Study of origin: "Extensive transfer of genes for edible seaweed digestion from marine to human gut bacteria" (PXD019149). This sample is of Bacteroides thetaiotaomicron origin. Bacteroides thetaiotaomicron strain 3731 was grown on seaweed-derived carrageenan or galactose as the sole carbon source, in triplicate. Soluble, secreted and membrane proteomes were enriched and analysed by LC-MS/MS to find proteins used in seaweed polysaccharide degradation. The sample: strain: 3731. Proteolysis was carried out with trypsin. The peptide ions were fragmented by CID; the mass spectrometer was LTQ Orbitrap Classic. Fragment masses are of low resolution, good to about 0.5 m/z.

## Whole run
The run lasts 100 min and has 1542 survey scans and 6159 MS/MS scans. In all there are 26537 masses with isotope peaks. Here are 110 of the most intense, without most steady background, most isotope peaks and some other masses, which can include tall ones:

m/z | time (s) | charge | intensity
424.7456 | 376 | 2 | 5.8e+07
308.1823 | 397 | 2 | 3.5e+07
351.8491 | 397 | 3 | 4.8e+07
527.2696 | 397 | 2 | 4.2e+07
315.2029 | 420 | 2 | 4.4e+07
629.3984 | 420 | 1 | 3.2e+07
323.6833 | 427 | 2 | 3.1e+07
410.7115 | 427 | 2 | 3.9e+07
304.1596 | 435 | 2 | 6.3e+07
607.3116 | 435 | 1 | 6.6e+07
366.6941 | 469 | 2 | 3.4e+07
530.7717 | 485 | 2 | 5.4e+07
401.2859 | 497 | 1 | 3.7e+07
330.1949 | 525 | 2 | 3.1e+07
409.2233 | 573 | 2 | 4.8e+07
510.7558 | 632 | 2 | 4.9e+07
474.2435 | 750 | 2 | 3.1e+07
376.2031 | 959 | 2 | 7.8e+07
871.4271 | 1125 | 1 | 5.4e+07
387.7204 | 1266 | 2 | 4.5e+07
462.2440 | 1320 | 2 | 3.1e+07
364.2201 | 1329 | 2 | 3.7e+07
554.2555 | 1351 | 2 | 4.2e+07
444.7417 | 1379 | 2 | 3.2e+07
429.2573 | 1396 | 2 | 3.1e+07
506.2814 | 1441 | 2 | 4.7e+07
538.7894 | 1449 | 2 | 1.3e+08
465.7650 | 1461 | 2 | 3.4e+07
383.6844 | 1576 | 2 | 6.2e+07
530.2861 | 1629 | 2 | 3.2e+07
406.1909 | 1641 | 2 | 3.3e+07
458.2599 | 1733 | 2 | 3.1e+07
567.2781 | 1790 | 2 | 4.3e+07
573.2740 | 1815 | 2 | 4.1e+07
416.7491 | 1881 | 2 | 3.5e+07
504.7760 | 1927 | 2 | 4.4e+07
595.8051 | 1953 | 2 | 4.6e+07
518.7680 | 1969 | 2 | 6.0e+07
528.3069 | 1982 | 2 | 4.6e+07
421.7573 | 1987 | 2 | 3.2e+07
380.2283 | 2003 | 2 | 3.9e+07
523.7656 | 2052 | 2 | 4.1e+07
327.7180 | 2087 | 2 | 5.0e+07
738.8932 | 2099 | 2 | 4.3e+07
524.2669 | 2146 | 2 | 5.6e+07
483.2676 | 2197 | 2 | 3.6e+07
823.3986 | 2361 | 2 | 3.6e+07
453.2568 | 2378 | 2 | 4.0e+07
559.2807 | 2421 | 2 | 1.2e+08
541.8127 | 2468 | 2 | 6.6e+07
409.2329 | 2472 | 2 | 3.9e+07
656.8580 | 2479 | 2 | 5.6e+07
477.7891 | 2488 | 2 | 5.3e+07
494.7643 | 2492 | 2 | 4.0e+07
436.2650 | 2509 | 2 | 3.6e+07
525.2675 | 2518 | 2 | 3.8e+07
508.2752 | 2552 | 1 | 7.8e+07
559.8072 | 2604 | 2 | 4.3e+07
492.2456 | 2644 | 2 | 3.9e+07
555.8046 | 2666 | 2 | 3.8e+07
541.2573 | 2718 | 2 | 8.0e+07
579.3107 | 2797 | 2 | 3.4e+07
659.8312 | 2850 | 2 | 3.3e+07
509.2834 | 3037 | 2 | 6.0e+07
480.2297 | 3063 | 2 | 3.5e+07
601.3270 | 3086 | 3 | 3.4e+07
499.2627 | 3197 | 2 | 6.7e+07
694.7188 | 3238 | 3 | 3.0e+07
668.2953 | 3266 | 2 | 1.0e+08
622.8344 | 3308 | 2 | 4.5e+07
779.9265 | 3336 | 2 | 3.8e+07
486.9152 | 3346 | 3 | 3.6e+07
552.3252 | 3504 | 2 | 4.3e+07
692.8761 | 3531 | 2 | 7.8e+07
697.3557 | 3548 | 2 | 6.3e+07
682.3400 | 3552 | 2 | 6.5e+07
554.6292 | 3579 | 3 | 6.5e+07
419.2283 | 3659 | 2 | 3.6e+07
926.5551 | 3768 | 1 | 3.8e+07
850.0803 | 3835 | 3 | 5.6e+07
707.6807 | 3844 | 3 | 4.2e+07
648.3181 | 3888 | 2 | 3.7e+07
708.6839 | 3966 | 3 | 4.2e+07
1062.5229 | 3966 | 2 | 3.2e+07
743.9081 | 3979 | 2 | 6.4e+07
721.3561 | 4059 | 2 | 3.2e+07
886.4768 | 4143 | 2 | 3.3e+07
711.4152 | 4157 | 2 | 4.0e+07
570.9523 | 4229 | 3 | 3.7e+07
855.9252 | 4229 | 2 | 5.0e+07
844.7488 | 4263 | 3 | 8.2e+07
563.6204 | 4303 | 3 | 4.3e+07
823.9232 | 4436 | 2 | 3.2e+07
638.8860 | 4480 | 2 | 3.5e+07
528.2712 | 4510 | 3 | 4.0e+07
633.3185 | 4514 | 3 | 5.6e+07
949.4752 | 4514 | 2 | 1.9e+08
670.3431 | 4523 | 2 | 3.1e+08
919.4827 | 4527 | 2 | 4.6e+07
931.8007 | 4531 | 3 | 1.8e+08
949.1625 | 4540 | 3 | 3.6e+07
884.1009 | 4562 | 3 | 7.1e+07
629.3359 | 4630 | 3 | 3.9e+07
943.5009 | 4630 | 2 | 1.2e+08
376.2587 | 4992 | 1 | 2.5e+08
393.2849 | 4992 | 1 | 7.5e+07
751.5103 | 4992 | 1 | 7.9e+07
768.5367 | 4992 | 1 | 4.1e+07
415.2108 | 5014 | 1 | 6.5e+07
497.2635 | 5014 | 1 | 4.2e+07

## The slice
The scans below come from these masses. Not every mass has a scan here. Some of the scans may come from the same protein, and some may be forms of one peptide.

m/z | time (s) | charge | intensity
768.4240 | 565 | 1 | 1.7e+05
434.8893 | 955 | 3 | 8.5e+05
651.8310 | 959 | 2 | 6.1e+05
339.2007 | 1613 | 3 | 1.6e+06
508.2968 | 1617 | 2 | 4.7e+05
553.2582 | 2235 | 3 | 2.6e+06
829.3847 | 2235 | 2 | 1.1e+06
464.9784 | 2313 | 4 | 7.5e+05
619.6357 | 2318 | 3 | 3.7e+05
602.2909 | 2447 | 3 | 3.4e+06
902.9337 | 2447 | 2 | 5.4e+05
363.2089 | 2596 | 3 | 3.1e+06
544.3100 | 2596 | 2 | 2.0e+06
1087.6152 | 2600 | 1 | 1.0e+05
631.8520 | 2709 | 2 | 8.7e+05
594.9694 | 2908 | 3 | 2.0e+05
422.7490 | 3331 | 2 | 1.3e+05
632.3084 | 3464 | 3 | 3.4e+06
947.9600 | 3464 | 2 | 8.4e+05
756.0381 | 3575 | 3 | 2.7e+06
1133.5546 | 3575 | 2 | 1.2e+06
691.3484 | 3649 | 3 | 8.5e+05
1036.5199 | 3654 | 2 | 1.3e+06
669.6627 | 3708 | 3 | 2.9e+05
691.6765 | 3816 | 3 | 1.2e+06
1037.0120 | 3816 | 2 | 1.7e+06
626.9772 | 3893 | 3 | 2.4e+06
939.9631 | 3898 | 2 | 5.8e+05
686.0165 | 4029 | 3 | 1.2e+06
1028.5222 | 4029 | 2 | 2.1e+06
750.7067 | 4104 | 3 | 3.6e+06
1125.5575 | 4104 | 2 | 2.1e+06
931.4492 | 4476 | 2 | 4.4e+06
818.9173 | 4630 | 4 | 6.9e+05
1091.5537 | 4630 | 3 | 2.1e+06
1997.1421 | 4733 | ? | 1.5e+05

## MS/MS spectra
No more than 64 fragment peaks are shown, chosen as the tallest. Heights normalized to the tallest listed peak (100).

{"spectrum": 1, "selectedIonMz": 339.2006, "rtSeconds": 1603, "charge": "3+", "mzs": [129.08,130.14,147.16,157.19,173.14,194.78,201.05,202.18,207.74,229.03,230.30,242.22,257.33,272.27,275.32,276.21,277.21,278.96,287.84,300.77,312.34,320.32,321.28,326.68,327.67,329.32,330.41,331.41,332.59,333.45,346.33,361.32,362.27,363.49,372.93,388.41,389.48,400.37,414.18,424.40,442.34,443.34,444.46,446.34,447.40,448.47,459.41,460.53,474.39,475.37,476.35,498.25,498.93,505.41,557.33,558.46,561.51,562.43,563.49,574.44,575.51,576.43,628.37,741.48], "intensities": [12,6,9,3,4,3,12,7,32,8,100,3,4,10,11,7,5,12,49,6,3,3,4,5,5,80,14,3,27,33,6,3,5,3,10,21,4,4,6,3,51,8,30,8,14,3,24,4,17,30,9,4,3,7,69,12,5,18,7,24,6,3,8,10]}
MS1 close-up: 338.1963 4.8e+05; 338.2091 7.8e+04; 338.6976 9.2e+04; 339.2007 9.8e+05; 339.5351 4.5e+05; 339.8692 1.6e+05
Annotated peaks: y4^2+ = 230.30, b3 = 329.32, b5 = 557.33, b4 = 442.34, y5^2+ = 287.84, parent-H2O^3+ = 333.45, y5 = 574.44, y4 = 459.41, y3 = 388.41, y5-H2O^2+ or b5^2+ = 278.96, b5 isotope = 558.46, y2 = 275.32, y7^2+ = 372.93, b2 = 272.27, b7 = 741.48, y1 = 147.16, b4 isotope = 443.34, b6 = 628.37, y5 isotope = 575.51, y2-H2O = 257.33, y3 isotope = 389.48, y4 isotope = 460.53, y3^2+ = 194.78
Hits:
  RDGIDALKK: 99%

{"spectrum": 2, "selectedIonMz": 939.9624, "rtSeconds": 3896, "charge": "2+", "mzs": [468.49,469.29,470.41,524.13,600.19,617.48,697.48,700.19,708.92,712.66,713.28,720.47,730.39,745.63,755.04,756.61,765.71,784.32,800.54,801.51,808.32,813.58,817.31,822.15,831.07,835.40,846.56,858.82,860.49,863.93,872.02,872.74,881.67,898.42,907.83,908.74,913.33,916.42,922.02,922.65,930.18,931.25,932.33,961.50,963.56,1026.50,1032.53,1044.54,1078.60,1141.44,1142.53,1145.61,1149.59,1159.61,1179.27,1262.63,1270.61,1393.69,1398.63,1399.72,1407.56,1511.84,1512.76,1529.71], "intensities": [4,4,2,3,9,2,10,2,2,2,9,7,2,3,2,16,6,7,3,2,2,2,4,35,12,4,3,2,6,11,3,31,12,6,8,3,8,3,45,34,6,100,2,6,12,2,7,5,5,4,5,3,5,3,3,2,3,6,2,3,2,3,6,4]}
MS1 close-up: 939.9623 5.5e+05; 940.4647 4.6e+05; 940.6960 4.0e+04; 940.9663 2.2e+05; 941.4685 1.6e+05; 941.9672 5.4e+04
Annotated peaks: parent-H2O^2+ = 931.25, b14-H2O^2+ = 822.15, b15-H2O^2+ = 872.74, b13-H2O^2+ = 756.61, b14^2+ = 831.07, b15^2+ = 881.67, y8 = 963.56, y12^2+ = 697.48, b6-NH3 = 713.28, b5-NH3 = 600.19, b7-NH3 = 784.32, y6 = 720.47, b13-NH3 = 1512.76, y12 = 1393.69, b8-H2O = 898.42, b10-NH3 = 1142.53, y10 = 1149.59, y9 = 1078.60, b9 = 1044.54, b10-H2O = 1141.44, y7 = 835.40, b13 = 1529.71, b12-NH3 = 1399.72, b8 = 916.42, b10 = 1159.61, b11-NH3 = 1270.61, b13-H2O = 1511.84, b6 = 730.39, b5 = 617.48, y11 = 1262.63, b9-H2O = 1026.50, y13^2+ = 755.04, b12-H2O = 1398.63
Hits:
  QIEDMLADKDKEIMTV: 99%

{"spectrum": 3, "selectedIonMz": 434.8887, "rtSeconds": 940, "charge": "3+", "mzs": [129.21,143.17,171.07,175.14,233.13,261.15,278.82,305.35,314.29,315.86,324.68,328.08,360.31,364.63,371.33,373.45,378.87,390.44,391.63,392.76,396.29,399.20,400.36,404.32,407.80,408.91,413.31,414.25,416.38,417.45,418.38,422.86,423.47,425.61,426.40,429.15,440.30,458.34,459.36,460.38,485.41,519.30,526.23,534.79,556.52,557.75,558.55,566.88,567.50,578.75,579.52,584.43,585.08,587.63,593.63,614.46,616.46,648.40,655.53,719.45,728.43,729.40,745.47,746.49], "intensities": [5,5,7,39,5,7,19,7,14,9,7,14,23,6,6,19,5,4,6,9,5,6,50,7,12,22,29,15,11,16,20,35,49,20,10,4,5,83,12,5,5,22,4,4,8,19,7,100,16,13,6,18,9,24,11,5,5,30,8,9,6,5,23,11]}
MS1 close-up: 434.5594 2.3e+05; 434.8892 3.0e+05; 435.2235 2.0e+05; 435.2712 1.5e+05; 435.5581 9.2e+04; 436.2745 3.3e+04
Annotated peaks: y10^2+ = 566.88, y5 = 648.40, y6^2+ = 360.31, y4 = 519.30, b6 = 584.43, b11^2+ = 578.75, b8^2+ = 392.76, y6 = 719.45, b7 = 655.53, y3 = 404.32, b2 = 171.07, b4-H2O = 396.29, a2 = 143.17, y11^2+ = 616.46
Hits:
  AVKDGLAEDEQK: 99%

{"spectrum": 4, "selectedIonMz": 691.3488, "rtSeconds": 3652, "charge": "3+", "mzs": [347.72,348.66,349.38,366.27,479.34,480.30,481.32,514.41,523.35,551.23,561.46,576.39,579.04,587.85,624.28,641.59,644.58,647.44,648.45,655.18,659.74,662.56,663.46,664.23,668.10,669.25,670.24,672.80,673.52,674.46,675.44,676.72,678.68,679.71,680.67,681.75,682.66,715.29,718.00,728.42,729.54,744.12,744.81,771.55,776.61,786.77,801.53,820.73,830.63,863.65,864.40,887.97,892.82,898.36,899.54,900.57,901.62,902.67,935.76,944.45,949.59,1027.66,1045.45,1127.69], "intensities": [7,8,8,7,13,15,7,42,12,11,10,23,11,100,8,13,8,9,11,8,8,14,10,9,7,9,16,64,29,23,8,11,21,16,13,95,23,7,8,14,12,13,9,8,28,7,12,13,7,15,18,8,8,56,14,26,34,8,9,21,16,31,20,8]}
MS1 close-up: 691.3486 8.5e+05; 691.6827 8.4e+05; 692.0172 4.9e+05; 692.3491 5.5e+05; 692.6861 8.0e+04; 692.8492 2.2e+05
Annotated peaks: y10^2+ = 587.85, y12^2+ = 672.80, b9 = 898.36, y9^2+ = 514.41, y9 = 1027.66, y17^2+ = 944.45, b10 = 1045.45, b18^2+ = 949.59, b9 isotope = 899.54, b7 = 728.42, y7 = 801.53, b10^2+ = 523.35, y16^2+ = 887.97, b17^2+ = 892.82, y11^2+ = 644.58, y14^2+ = 786.77, y15^2+ = 830.63
Hits:
  AIIDSDLGIM(ox)PENNGEVIR: 99%

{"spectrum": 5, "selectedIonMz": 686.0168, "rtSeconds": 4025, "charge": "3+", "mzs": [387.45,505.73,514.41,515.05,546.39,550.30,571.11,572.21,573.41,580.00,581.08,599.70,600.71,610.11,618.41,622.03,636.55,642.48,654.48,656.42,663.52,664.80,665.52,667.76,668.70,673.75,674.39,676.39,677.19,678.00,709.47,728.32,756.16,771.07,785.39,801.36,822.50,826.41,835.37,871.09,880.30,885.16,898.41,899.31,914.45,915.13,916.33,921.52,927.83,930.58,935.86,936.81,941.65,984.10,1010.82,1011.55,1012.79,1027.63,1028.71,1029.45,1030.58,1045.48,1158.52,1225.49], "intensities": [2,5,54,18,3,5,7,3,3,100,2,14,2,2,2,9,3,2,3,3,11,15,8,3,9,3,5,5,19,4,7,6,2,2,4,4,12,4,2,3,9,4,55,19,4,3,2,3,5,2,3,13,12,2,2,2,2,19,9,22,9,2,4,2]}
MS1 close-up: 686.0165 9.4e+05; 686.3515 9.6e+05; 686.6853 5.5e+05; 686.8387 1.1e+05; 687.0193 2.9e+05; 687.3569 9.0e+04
Relative to scan 4, this peptide measures about 16.00 Da lighter. The peaks in common include scan 4's b7, b9, y7, y9 and y9^2+. Moved by the same mass, divided by the ion's charge: scan 4's b10 to 1029.45, b10^2+ to 515.05, b18^2+ to 941.65, y10^2+ to 580.00, y11^2+ to 636.55.
Annotated peaks: y10^2+ = 580.00, b9 = 898.41, y9^2+ = 514.41, b10 = 1029.45, y9 = 1027.63, b9 isotope = 899.31, b10^2+ = 515.05, y12^2+ = 664.80, y17^2+ = 936.81, b18^2+ = 941.65, y15^2+ = 822.50, y16^2+ or b9-H2O = 880.30, b10 isotope = 1030.58, y9 isotope = 1028.71, b7 = 728.32, y7 = 801.36, y10 = 1158.52, b8 = 785.39, y5 = 573.41, y11^2+ = 636.55, y8 = 930.58
Hits:
  AIIDSDLGIMPENNGEVIR: 99%

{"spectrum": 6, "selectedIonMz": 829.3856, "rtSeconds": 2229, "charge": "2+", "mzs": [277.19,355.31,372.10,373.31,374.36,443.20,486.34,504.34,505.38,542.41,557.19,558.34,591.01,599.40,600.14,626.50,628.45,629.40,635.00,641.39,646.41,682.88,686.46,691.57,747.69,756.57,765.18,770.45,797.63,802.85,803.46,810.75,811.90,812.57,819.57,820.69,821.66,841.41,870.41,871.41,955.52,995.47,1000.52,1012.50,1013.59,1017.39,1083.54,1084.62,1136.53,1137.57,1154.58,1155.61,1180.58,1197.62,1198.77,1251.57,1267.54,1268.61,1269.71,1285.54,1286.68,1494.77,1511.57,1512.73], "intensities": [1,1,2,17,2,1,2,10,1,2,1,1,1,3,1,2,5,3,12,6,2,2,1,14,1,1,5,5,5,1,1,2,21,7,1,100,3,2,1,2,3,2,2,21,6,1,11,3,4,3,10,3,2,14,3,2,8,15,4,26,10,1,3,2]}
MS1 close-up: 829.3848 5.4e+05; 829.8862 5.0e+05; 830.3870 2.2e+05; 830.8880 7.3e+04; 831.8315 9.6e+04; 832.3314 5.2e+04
Annotated peaks: parent-H2O^2+ = 820.69, b12 = 1285.54, y9 = 1012.50, y3 = 373.31, y12 = 1268.61, y13^2+ = 691.57, y11 = 1197.62, y12^2+ = 635.00, y10 = 1083.54, b11 = 1154.58, b12 isotope = 1286.68, y4 = 504.34, b12-H2O = 1267.54, y5 = 641.39, y9 isotope = 1013.59, y14^2+ = 765.18, y6 = 770.45, b6-H2O = 628.45, b11-H2O = 1136.53, y12 isotope = 1269.71, y8 = 955.52, y11^2+ = 599.40, y11 isotope = 1198.77, b11 isotope = 1155.61, y10 isotope = 1084.62, y11-NH3 = 1180.58, y12-NH3 = 1251.57, y3 isotope = 374.36, y4 isotope = 505.38
Hits:
  EFIANAGNAEHMPEK: 99%

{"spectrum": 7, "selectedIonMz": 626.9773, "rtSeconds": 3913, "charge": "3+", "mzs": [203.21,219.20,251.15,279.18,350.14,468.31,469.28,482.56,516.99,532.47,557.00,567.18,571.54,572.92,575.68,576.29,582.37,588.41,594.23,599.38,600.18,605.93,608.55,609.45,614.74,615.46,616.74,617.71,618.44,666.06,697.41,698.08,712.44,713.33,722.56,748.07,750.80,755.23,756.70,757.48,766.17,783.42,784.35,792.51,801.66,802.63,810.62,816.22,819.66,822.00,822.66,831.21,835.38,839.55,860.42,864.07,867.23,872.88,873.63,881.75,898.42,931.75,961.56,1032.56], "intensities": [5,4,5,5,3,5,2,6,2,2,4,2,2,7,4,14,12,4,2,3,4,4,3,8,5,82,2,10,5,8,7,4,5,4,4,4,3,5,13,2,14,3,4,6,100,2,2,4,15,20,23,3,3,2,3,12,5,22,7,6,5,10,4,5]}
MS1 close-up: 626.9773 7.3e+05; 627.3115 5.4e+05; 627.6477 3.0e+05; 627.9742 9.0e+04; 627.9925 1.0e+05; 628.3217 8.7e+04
Annotated peaks: b7 = 801.66, b15-NH3^2+ or b15-H2O^2+ = 872.88, b14-H2O^2+ = 822.00, y14^2+ = 819.66, y12^2+ = 697.41, y2 = 219.20, b7-NH3 = 784.35, y7 = 835.38, y3 = 350.14, b7 isotope = 802.63
Hits:
  QIEDMLADKDKEIMTV: 99%

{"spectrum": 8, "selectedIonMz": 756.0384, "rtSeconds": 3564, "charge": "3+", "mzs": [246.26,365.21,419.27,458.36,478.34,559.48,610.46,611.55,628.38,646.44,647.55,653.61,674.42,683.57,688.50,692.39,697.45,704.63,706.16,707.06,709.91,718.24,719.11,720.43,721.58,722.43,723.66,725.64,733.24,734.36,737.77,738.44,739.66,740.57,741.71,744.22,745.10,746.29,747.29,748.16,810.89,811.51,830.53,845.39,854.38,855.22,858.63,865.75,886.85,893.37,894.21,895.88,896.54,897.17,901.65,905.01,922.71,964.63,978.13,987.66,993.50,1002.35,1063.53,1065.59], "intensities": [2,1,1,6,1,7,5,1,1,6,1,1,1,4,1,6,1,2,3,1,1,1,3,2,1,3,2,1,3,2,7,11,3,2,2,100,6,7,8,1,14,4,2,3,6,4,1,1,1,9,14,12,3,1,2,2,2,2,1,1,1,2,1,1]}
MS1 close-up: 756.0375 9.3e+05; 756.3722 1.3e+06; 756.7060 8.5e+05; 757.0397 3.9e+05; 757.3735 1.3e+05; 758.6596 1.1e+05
Annotated peaks: b16^2+ = 810.89, b18-H2O^2+ = 895.88, b7-H2O = 738.44, y18-NH3^2+ = 893.37, y15-H2O^2+ = 747.29, y5 = 559.48, y4 = 458.36, y6 = 646.44, b13^2+ = 683.57, b14^2+ = 719.11, b18^2+ = 905.01, y8 = 830.53, y6 isotope = 647.55
Hits:
  VDSYGSM(ox)VPISNVAALSTPDAR: 90%

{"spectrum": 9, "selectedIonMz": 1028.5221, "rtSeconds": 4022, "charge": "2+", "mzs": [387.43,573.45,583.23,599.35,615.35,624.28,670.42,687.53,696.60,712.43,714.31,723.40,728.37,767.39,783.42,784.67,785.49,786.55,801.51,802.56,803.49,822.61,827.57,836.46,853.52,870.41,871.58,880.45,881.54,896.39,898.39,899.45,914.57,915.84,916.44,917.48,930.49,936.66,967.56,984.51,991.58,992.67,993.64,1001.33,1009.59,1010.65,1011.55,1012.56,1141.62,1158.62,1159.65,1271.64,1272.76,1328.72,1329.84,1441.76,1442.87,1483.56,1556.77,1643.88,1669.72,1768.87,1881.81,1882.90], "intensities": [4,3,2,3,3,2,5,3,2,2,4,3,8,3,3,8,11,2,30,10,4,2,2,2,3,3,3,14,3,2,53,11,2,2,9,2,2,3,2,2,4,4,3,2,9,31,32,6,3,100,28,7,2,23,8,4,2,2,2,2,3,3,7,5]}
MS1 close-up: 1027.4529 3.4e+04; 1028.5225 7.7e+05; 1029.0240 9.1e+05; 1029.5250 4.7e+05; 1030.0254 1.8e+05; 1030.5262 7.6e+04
The same neutral mass as scan 5, at another charge and at about the same time. The peaks in common include scan 5's b7, b8, b9, y5, y7, y8, y10 and y17^2+.
Annotated peaks: y10 = 1158.62, b9 = 898.39, b10-H2O = 1011.55, y7 = 801.51, y10 isotope = 1159.65, y12 = 1328.72, b9-H2O = 880.45, b9 isotope = 899.45, b8 = 785.49, y7 isotope = 802.56, y9-H2O = 1009.59, b7 = 728.37, y12 isotope = 1329.84, b18 = 1881.81, y11 = 1271.64, b18 isotope = 1882.90, y6-NH3 = 670.42, y13 = 1441.76, y3 = 387.43, y17^2+ = 936.66, b17 = 1768.87, b16 = 1669.72, y10-NH3 = 1141.62, y5 = 573.45, y6 = 687.53, b6 = 615.35, y7-H2O = 783.42, b8-H2O = 767.39, b9-H2O isotope = 881.54, y13 isotope = 1442.87, y13-H2O^2+ = 712.43, y15 = 1643.88, b8 isotope = 786.55, y11 isotope = 1272.76, y8 = 930.49, y14 = 1556.77
Hits:
  AIIDSDLGIMPENNGEVIR: 99%

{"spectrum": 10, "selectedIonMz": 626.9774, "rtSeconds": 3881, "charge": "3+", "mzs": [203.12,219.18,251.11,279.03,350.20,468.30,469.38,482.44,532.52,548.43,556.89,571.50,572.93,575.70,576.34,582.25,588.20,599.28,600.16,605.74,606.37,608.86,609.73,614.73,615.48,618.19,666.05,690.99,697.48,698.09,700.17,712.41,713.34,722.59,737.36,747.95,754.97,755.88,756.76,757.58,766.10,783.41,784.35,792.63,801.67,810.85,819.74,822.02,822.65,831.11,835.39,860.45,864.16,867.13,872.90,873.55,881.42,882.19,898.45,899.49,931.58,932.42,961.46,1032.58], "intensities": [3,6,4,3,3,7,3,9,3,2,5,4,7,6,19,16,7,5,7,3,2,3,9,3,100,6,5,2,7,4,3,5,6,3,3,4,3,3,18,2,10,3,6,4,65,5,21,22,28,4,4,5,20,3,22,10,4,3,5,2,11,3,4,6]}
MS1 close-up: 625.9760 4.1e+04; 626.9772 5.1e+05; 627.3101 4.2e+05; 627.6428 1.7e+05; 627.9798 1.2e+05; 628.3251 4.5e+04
Same neutral mass as scan 2, in a different charge state and at about the same time. Shared peaks include scan 2's b15^2+, y7, y12^2+ and y13^2+.
Annotated peaks: b7 = 801.67, b14-H2O^2+ = 822.02, b15-NH3^2+ or b15-H2O^2+ = 872.90, y14^2+ = 819.74, b13-H2O^2+ or b13-NH3^2+ = 756.76, y8^2+ = 482.44, y12^2+ = 697.48, b7-NH3 = 784.35, b6-NH3 = 713.34, y2 = 219.18, b5-H2O = 599.28, b15^2+ = 881.42, y7 = 835.39, y13^2+ = 754.97, b7-H2O = 783.41, y3 = 350.20
Hits:
  QIEDMLADKDKEIMTV: 99%

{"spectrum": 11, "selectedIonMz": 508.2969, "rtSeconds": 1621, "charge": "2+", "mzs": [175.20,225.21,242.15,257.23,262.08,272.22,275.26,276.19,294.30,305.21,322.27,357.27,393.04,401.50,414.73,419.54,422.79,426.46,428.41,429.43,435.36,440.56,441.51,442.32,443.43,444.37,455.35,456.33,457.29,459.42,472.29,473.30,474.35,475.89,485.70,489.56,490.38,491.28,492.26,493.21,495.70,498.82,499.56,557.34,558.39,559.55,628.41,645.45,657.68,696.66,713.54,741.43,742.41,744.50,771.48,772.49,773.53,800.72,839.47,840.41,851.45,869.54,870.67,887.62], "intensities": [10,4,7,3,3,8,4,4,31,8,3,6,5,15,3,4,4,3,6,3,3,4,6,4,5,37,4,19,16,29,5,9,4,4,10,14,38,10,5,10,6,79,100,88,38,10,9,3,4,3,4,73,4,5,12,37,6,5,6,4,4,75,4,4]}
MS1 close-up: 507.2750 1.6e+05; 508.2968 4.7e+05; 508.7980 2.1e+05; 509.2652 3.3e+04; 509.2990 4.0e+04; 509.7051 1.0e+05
The same neutral mass as scan 1, at another charge and at about the same time. Shared peaks include scan 1's b2, b5, b6, b7, y2 and y4.
Annotated peaks: parent-H2O^2+ = 499.56, b5 = 557.34, b8 = 869.54, b7 = 741.43, b5 isotope = 558.39, y4 = 459.42, b6 = 628.41, b2 = 272.22, y7 = 744.50, y2 = 275.26, b7 isotope = 742.41, b8 isotope = 870.67, b8-H2O = 851.45, y2-H2O = 257.23
Hits:
  RDGIDALKK: 95%

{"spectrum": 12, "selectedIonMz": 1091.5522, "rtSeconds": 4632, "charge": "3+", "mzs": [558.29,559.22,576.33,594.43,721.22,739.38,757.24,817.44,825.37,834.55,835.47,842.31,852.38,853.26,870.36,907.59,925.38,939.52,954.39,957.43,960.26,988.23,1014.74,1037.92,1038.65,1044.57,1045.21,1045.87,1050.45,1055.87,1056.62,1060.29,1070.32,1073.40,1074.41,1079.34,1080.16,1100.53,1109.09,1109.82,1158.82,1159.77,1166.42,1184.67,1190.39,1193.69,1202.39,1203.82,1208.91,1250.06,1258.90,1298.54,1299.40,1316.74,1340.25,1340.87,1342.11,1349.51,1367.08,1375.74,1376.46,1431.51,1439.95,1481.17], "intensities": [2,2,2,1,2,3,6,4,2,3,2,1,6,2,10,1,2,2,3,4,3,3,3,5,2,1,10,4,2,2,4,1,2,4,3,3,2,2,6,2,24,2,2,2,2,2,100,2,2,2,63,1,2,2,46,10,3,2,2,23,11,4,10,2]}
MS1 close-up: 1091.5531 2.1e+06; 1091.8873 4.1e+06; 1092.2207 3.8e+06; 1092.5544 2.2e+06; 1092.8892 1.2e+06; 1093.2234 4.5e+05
Annotated peaks: y21^2+ = 1202.39, y22^2+ = 1258.90, y23^2+ = 1340.25, y20^2+ = 1158.82, y24^2+ = 1375.74, b8 = 870.36, y18^2+ = 1045.21, y25^2+ = 1439.95, b8-H2O = 852.38, b7 = 757.24, y19^2+ = 1109.09, y14^2+ = 817.44, b10 = 1056.62, b9 = 957.43, y25^3+ = 960.26, b7-H2O = 739.38, y26^3+ = 1014.74, y17^2+ = 988.23, b9-H2O = 939.52, b6-H2O = 576.33, b8-H2O isotope = 853.26
Hits:
  GSSYQAYISVQNELVAAYNELRDELALQK: 90%

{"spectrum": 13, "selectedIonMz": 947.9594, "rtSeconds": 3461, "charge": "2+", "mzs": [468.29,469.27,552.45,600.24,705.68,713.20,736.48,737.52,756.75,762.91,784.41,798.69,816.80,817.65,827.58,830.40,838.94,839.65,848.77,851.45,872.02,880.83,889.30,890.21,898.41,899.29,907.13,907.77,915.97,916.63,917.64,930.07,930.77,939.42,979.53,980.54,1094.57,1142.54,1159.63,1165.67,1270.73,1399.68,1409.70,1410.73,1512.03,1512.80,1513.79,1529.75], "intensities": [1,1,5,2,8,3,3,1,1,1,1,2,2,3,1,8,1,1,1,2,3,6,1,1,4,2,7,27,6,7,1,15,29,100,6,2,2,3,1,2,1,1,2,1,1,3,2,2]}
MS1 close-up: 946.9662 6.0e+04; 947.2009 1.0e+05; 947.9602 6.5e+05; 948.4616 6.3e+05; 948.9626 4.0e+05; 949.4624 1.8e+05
Compared with scan 2, this peptide measures about 15.99 Da heavier. The peaks in common include scan 2's b8. Moved by the same mass, divided by the ion's charge: scan 2's y6 to 736.48, y8 to 979.53, y10 to 1165.67, y12 to 1409.70, y12^2+ to 705.68.
Annotated peaks: parent-H2O^2+ = 939.42, y12^2+ = 705.68, b8 = 916.63, y8 = 979.53, b8-H2O = 898.41, y6 = 736.48, b6-NH3 = 713.20, b13-NH3 = 1512.80, b10-NH3 = 1142.54, y12 = 1409.70, y8 isotope = 980.54, y10 = 1165.67, b13-NH3 isotope = 1513.79, b8-H2O isotope = 899.29, y12 isotope = 1410.73, b8 isotope = 917.64, y6 isotope = 737.52
Hits:
  QIEDMLADKDKEIM(ox)TV: 99%

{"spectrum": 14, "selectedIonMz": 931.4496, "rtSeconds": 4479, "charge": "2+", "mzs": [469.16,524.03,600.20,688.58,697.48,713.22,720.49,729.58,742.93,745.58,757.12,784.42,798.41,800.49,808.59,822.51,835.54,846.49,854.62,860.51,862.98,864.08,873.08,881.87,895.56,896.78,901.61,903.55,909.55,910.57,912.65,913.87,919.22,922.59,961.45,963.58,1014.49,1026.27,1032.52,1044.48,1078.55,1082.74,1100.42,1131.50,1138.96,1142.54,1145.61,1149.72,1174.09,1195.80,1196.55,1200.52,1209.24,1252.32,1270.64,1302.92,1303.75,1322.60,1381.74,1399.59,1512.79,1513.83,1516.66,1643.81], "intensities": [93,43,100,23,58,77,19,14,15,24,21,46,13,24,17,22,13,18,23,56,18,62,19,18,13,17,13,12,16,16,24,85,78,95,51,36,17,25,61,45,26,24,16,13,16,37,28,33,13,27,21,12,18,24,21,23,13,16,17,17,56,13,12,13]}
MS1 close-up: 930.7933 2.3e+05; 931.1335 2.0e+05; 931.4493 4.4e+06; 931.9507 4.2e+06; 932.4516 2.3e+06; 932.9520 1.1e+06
Against scan 7, this peptide measures about 17.03 Da lighter. Shared peaks include scan 7's y7 and y12^2+. Shifted by that mass: scan 7's b7 to 784.42.
Annotated peaks: b5 = 600.20, parent-H2O^2+ = 922.59, b4 = 469.16, b6 = 713.22, y12^2+ = 697.48, b13 = 1512.79, b7 = 784.42, b10 = 1142.54, y8 = 963.58, y10 = 1149.72, y9 = 1078.55, b14^2+ = 822.51, b11 = 1270.64, b13^2+ = 757.12, b15^2+ = 873.08, y6 = 720.49, b12 = 1399.59, b12-H2O = 1381.74, b13 isotope = 1513.83, b14 = 1643.81, y7 = 835.54
Hits:
  (pyro)-QIEDMLADKDKEIMTV: 99%

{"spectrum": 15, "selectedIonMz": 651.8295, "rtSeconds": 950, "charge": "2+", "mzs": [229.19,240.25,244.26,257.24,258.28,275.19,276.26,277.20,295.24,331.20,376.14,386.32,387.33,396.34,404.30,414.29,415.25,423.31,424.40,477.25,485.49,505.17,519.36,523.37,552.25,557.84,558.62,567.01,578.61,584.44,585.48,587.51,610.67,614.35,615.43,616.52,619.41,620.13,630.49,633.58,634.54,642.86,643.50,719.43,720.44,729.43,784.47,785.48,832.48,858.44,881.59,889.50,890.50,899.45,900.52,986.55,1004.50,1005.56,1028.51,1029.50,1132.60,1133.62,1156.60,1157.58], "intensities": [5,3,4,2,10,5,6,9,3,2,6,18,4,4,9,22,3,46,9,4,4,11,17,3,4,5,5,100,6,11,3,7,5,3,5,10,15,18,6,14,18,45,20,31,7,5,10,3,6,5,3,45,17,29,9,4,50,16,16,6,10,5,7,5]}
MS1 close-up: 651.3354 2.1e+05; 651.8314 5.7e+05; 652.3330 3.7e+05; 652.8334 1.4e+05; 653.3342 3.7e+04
Same neutral mass as scan 3, in a different charge state and at about the same time. Shared peaks include scan 3's b6, y3, y4, y6, y10^2+ and y11^2+.
Annotated peaks: y10^2+ = 567.01, y9 = 1004.50, y8 = 889.50, parent-H2O^2+ = 642.86, y6 = 719.43, b9 = 899.45, b4 = 414.29, a4 = 386.32, y8 isotope = 890.50, y4 = 519.36, b10 = 1028.51, y9 isotope = 1005.56, b6 = 584.44, b8 = 784.47, y10 = 1132.60, y11^2+ = 616.52, y2-NH3 = 258.28, b9 isotope = 900.52, y3 = 404.30, b11 = 1156.60, y6 isotope = 720.44, b10 isotope = 1029.50, y7 = 832.48, y2 = 275.19, y10 isotope = 1133.62, b11 isotope = 1157.58, b4-H2O = 396.34, y9-H2O = 986.55, b4 isotope = 415.25, b6 isotope = 585.48, b8 isotope = 785.48, b9-H2O = 881.59, y2-H2O = 257.24
Hits:
  AVKDGLAEDEQK: 99%

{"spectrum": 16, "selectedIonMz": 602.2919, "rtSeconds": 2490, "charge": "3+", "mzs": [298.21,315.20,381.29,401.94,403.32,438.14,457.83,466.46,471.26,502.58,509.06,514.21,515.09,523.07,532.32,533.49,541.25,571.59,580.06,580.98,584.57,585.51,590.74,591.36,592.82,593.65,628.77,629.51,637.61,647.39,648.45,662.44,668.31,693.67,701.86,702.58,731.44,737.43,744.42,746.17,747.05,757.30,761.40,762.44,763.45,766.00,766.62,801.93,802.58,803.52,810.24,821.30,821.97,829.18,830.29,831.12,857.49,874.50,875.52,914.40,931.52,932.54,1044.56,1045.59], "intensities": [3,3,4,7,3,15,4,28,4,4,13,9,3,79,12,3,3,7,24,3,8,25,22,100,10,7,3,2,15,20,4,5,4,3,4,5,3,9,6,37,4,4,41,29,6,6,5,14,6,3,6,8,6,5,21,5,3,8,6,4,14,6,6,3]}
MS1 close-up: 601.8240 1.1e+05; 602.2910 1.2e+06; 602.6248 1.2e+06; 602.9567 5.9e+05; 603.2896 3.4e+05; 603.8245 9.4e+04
Annotated peaks: b8^2+ = 523.07, y6 = 761.40, y12^2+ = 746.17, b7^2+ = 466.46, b9^2+ = 580.06, b13^2+ = 830.29, y5 = 647.39, b10^2+ = 637.61, y7^2+ = 438.14, b7 = 931.52, y4 = 532.32, y7 = 874.50, b7 isotope = 932.54, y6-NH3 = 744.42, b12^2+ = 766.00, b6 = 802.58, b8 = 1044.56, y7 isotope = 875.52, b11^2+ = 701.86, b3 = 471.26, y5 isotope = 648.45, b6 isotope = 803.52, b2 = 315.20, b5 = 731.44, y7-NH3 = 857.49, b8 isotope = 1045.59, b2-NH3 = 298.21, y4 isotope = 533.49, y3 = 403.32
Hits:
  WQRPYAELNDEQQK: 99%

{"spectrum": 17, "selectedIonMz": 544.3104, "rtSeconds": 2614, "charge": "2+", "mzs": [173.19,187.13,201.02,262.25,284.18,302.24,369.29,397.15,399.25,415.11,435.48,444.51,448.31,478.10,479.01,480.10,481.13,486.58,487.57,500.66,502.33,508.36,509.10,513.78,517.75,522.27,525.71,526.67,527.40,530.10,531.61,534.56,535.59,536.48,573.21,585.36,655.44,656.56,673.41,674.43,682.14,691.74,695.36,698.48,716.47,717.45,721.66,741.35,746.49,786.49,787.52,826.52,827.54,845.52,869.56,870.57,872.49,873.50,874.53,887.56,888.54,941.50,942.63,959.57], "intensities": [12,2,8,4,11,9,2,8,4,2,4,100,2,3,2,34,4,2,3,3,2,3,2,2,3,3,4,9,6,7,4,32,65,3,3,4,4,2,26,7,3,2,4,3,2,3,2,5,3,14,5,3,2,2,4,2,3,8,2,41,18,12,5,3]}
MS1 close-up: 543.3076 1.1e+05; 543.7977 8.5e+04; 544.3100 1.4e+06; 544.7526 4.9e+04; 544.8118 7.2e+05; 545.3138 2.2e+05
Annotated peaks: y7^2+ = 444.51, parent-H2O^2+ = 535.59, y7 = 887.56, y5 = 673.41, y7 isotope = 888.54, y6 = 786.49, b8 = 941.50, a2 = 173.19, b3-H2O = 284.18, b3 = 302.24, b4-H2O = 397.15, y5 isotope = 674.43, y4-H2O = 527.40, b8 isotope = 942.63, y6 isotope = 787.52, y5-H2O = 655.44, y7-H2O = 869.56, y2 = 262.25, b7 = 826.52, y3 = 448.31, y5-H2O isotope = 656.56
Hits:
  SITIKPWDK: 99%

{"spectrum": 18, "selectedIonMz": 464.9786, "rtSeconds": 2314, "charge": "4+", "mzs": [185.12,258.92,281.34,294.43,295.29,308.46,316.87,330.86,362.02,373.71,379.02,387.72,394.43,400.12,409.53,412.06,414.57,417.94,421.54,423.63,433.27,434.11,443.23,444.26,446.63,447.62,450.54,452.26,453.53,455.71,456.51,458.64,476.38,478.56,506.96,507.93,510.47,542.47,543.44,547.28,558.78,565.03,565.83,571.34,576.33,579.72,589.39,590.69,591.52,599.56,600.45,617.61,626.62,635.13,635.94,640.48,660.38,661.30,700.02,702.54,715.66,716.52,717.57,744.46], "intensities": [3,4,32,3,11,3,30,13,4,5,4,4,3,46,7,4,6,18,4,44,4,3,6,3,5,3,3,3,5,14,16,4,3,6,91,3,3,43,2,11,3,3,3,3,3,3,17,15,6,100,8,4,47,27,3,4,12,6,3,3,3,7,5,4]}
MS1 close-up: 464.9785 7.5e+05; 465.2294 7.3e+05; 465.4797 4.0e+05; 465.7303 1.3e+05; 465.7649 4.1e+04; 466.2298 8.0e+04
Annotated peaks: y11^2+ = 599.56, y9^2+ = 506.96, y11^3+ = 400.12, b8^2+ or y12^3+ = 423.63, y10^2+ = 542.47, y12^2+ = 635.13, b5 = 589.39, b6^2+ = 330.86, b6 = 660.38, b5^2+ = 295.29, b6 isotope = 661.30, b4 = 476.38
Hits:
  AKEFIANAGNAEHMPEK: 99%

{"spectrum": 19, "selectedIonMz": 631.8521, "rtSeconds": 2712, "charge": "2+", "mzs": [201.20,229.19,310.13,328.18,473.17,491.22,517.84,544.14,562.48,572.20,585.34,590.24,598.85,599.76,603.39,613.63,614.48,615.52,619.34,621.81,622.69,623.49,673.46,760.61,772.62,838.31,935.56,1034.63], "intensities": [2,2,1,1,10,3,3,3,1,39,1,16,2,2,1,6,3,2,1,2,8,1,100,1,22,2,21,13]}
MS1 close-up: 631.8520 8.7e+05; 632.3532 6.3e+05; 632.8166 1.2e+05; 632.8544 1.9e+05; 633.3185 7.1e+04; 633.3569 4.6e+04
Annotated peaks: y7 = 673.46, b5-H2O = 572.20, y8 = 772.62, y9 = 935.56, b5 = 590.24, y10 = 1034.63, b4-H2O = 473.17, parent-H2O^2+ = 622.69, y10^2+ = 517.84, b4 = 491.22, b2 = 229.19, b3 = 328.18
Hits:
  EVVYVPTGSIAK: 90%

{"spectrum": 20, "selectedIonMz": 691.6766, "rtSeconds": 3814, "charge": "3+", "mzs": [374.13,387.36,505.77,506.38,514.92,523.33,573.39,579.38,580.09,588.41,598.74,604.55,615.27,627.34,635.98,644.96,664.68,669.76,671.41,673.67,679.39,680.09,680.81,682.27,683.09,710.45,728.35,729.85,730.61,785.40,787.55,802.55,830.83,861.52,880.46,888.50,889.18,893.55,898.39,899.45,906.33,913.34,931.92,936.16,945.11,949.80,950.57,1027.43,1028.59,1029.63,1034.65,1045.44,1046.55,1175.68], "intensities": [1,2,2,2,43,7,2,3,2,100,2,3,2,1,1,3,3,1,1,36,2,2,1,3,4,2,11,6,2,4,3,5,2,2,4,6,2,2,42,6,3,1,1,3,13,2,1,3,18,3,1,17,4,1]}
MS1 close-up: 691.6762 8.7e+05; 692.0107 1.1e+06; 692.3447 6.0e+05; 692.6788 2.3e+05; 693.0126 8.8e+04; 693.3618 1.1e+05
Relative to scan 4, this peptide measures about 0.98 Da heavier. Shared peaks include that scan's b7, b9, b10, b10^2+, y11^2+ and y15^2+.
Annotated peaks: y10^2+ = 588.41, y9^2+ = 514.92, b9 = 898.39, y12^2+ = 673.67, y9 = 1028.59, b10 = 1045.44, y17^2+ = 945.11, b7 = 728.35, b10^2+ = 523.33, y16^2+ = 888.50, b9 isotope = 899.45, y13^2+ = 729.85, y7 = 802.55, b10 isotope = 1046.55, y14^2+ = 787.55, y9 isotope = 1029.63, b10-H2O = 1027.43, y10-H2O^2+ = 579.38, y11^2+ = 644.96, b6 = 615.27, y15^2+ = 830.83, b17^2+ = 893.55
Hits:
  AIIDSDLGIM(ox)PENN(deam)GEVIR: 85%
  AIIDSDLGIM(ox)PEN(deam)NGEVIR: 15%

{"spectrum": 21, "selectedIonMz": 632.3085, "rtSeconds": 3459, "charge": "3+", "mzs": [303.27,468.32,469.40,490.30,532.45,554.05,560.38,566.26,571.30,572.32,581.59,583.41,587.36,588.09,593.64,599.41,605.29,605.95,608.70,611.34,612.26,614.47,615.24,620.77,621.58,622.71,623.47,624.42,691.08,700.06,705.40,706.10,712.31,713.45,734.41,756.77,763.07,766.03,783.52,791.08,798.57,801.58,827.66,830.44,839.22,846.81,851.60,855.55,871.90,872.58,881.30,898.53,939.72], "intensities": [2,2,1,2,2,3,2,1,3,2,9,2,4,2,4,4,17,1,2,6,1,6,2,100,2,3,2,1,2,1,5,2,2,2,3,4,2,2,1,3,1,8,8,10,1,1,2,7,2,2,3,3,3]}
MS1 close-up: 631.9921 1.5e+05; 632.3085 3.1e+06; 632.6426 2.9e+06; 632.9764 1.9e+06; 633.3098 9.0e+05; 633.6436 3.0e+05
Annotated peaks: y14^2+ = 827.66, y12^2+ = 705.40, y10^2+ = 583.41
Hits:
  QIEDMLADKDKEIM(ox)TV: 99%

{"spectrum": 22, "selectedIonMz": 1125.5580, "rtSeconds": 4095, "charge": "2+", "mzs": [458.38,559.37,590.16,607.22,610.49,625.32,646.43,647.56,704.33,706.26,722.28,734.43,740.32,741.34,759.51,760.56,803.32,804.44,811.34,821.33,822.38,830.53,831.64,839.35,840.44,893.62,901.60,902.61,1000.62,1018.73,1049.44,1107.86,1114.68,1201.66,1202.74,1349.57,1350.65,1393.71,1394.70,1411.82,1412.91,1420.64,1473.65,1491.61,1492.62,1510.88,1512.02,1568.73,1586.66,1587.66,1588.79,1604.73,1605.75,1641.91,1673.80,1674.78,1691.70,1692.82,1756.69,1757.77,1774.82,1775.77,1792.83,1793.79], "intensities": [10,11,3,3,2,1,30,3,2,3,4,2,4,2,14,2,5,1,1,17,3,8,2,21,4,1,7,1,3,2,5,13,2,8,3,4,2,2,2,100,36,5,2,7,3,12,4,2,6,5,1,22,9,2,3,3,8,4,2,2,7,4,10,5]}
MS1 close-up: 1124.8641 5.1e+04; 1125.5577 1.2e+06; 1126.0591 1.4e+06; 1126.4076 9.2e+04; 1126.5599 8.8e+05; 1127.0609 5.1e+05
Against scan 8, this peptide measures about 15.99 Da lighter. The peaks in common include scan 8's y4, y5, y6 and y8.
Annotated peaks: y14 = 1411.82, y14 isotope = 1412.91, y6 = 646.43, b16 = 1604.73, b8 = 839.35, b8-H2O = 821.33, y7 = 759.51, y15 = 1510.88, y5 = 559.37, y4 = 458.38, b18 = 1792.83, b16 isotope = 1605.75, y12 = 1201.66, y8 = 830.53, b17 = 1691.70, y9 = 901.60, b15 = 1491.61, b18-H2O = 1774.82, b16-H2O = 1586.66, b16-H2O isotope = 1587.66, b18 isotope = 1793.79, b10 = 1049.44, b14 = 1420.64, b7 = 740.32, y15 isotope = 1512.02, b8 isotope = 840.44, b13 = 1349.57, b17 isotope = 1692.82, b7-H2O = 722.28, y6 isotope = 647.56, b8-H2O isotope = 822.38, b15 isotope = 1492.62, b17-H2O = 1673.80, y12 isotope = 1202.74, y10 = 1000.62, y11 = 1114.68, b13 isotope = 1350.65, y7 isotope = 760.56, y8 isotope = 831.64, y9 isotope = 902.61
Hits:
  VDSYGSMVPISNVAALSTPDAR: 99%

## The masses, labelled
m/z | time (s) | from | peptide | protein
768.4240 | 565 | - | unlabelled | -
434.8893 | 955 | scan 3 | AVKDGLAEDEQK | frr
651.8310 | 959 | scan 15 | AVKDGLAEDEQK | frr
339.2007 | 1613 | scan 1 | RDGIDALKK | frr
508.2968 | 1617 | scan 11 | RDGIDALKK | frr
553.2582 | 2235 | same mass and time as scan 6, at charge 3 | EFIANAGNAEHMPEK | Biopolymer transport protein ExbD/TolR (A0A139JTP0)
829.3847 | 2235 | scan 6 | EFIANAGNAEHMPEK | Biopolymer transport protein ExbD/TolR (A0A139JTP0)
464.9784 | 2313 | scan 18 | AKEFIANAGNAEHMPEK | Biopolymer transport protein ExbD/TolR (A0A139JTP0)
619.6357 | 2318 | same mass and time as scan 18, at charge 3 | AKEFIANAGNAEHMPEK | Biopolymer transport protein ExbD/TolR (A0A139JTP0)
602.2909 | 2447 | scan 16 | WQRPYAELNDEQQK | Biopolymer transport protein ExbD/TolR (A0A139JTP0)
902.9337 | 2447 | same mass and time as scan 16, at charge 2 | WQRPYAELNDEQQK | Biopolymer transport protein ExbD/TolR (A0A139JTP0)
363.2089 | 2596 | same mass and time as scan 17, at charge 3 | SITIKPWDK | frr
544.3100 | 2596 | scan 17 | SITIKPWDK | frr
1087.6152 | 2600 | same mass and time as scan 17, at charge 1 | SITIKPWDK | frr
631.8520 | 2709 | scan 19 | EVVYVPTGSIAK | Putative transmembrane protein (A0A0P0EVE9)
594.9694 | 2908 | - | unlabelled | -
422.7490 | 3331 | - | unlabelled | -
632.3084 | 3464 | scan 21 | QIEDMLADKDKEIM(ox)TV | frr
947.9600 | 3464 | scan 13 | QIEDMLADKDKEIM(ox)TV | frr
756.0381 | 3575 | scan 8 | VDSYGSM(ox)VPISNVAALSTPDAR | frr
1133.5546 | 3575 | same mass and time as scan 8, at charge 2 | VDSYGSM(ox)VPISNVAALSTPDAR | frr
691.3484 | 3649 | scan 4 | AIIDSDLGIM(ox)PENNGEVIR | frr
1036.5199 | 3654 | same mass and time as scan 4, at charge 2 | AIIDSDLGIM(ox)PENNGEVIR | frr
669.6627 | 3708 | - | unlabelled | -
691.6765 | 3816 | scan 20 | AIIDSDLGIM(ox)PENN(deam)GEVIR (site uncertain) | frr
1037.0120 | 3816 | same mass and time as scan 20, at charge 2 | AIIDSDLGIM(ox)PENN(deam)GEVIR (site uncertain) | frr
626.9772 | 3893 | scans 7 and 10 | QIEDMLADKDKEIMTV | frr
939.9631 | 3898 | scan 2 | QIEDMLADKDKEIMTV | frr
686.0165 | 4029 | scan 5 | AIIDSDLGIMPENNGEVIR | frr
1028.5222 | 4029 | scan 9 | AIIDSDLGIMPENNGEVIR | frr
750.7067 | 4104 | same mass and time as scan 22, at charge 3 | VDSYGSMVPISNVAALSTPDAR | frr
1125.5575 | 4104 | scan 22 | VDSYGSMVPISNVAALSTPDAR | frr
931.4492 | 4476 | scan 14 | (pyro)-QIEDMLADKDKEIMTV | frr
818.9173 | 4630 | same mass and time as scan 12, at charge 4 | GSSYQAYISVQNELVAAYNELRDELALQK | Biopolymer transport protein ExbD/TolR (A0A139JTP0)
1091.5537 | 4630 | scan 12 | GSSYQAYISVQNELVAAYNELRDELALQK | Biopolymer transport protein ExbD/TolR (A0A139JTP0)
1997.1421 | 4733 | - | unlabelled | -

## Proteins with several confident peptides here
- Scans 1, 2, 3, 4, 5, 7, 8, 9, 10, 11, 13, 14, 15, 17, 20, 21 and 22: 6 peptides of Ribosome-recycling factor (frr, Q8A5J0). These scans cover residues 44-74, 83-101, 135-155 and 171-186 of its 186 residues.
- Scans 6, 12, 16 and 18: 4 peptides of Biopolymer transport protein ExbD/TolR (BatF92_33550, A0A139JTP0). These scans cover residues 90-106 and 132-174 of its 197 residues.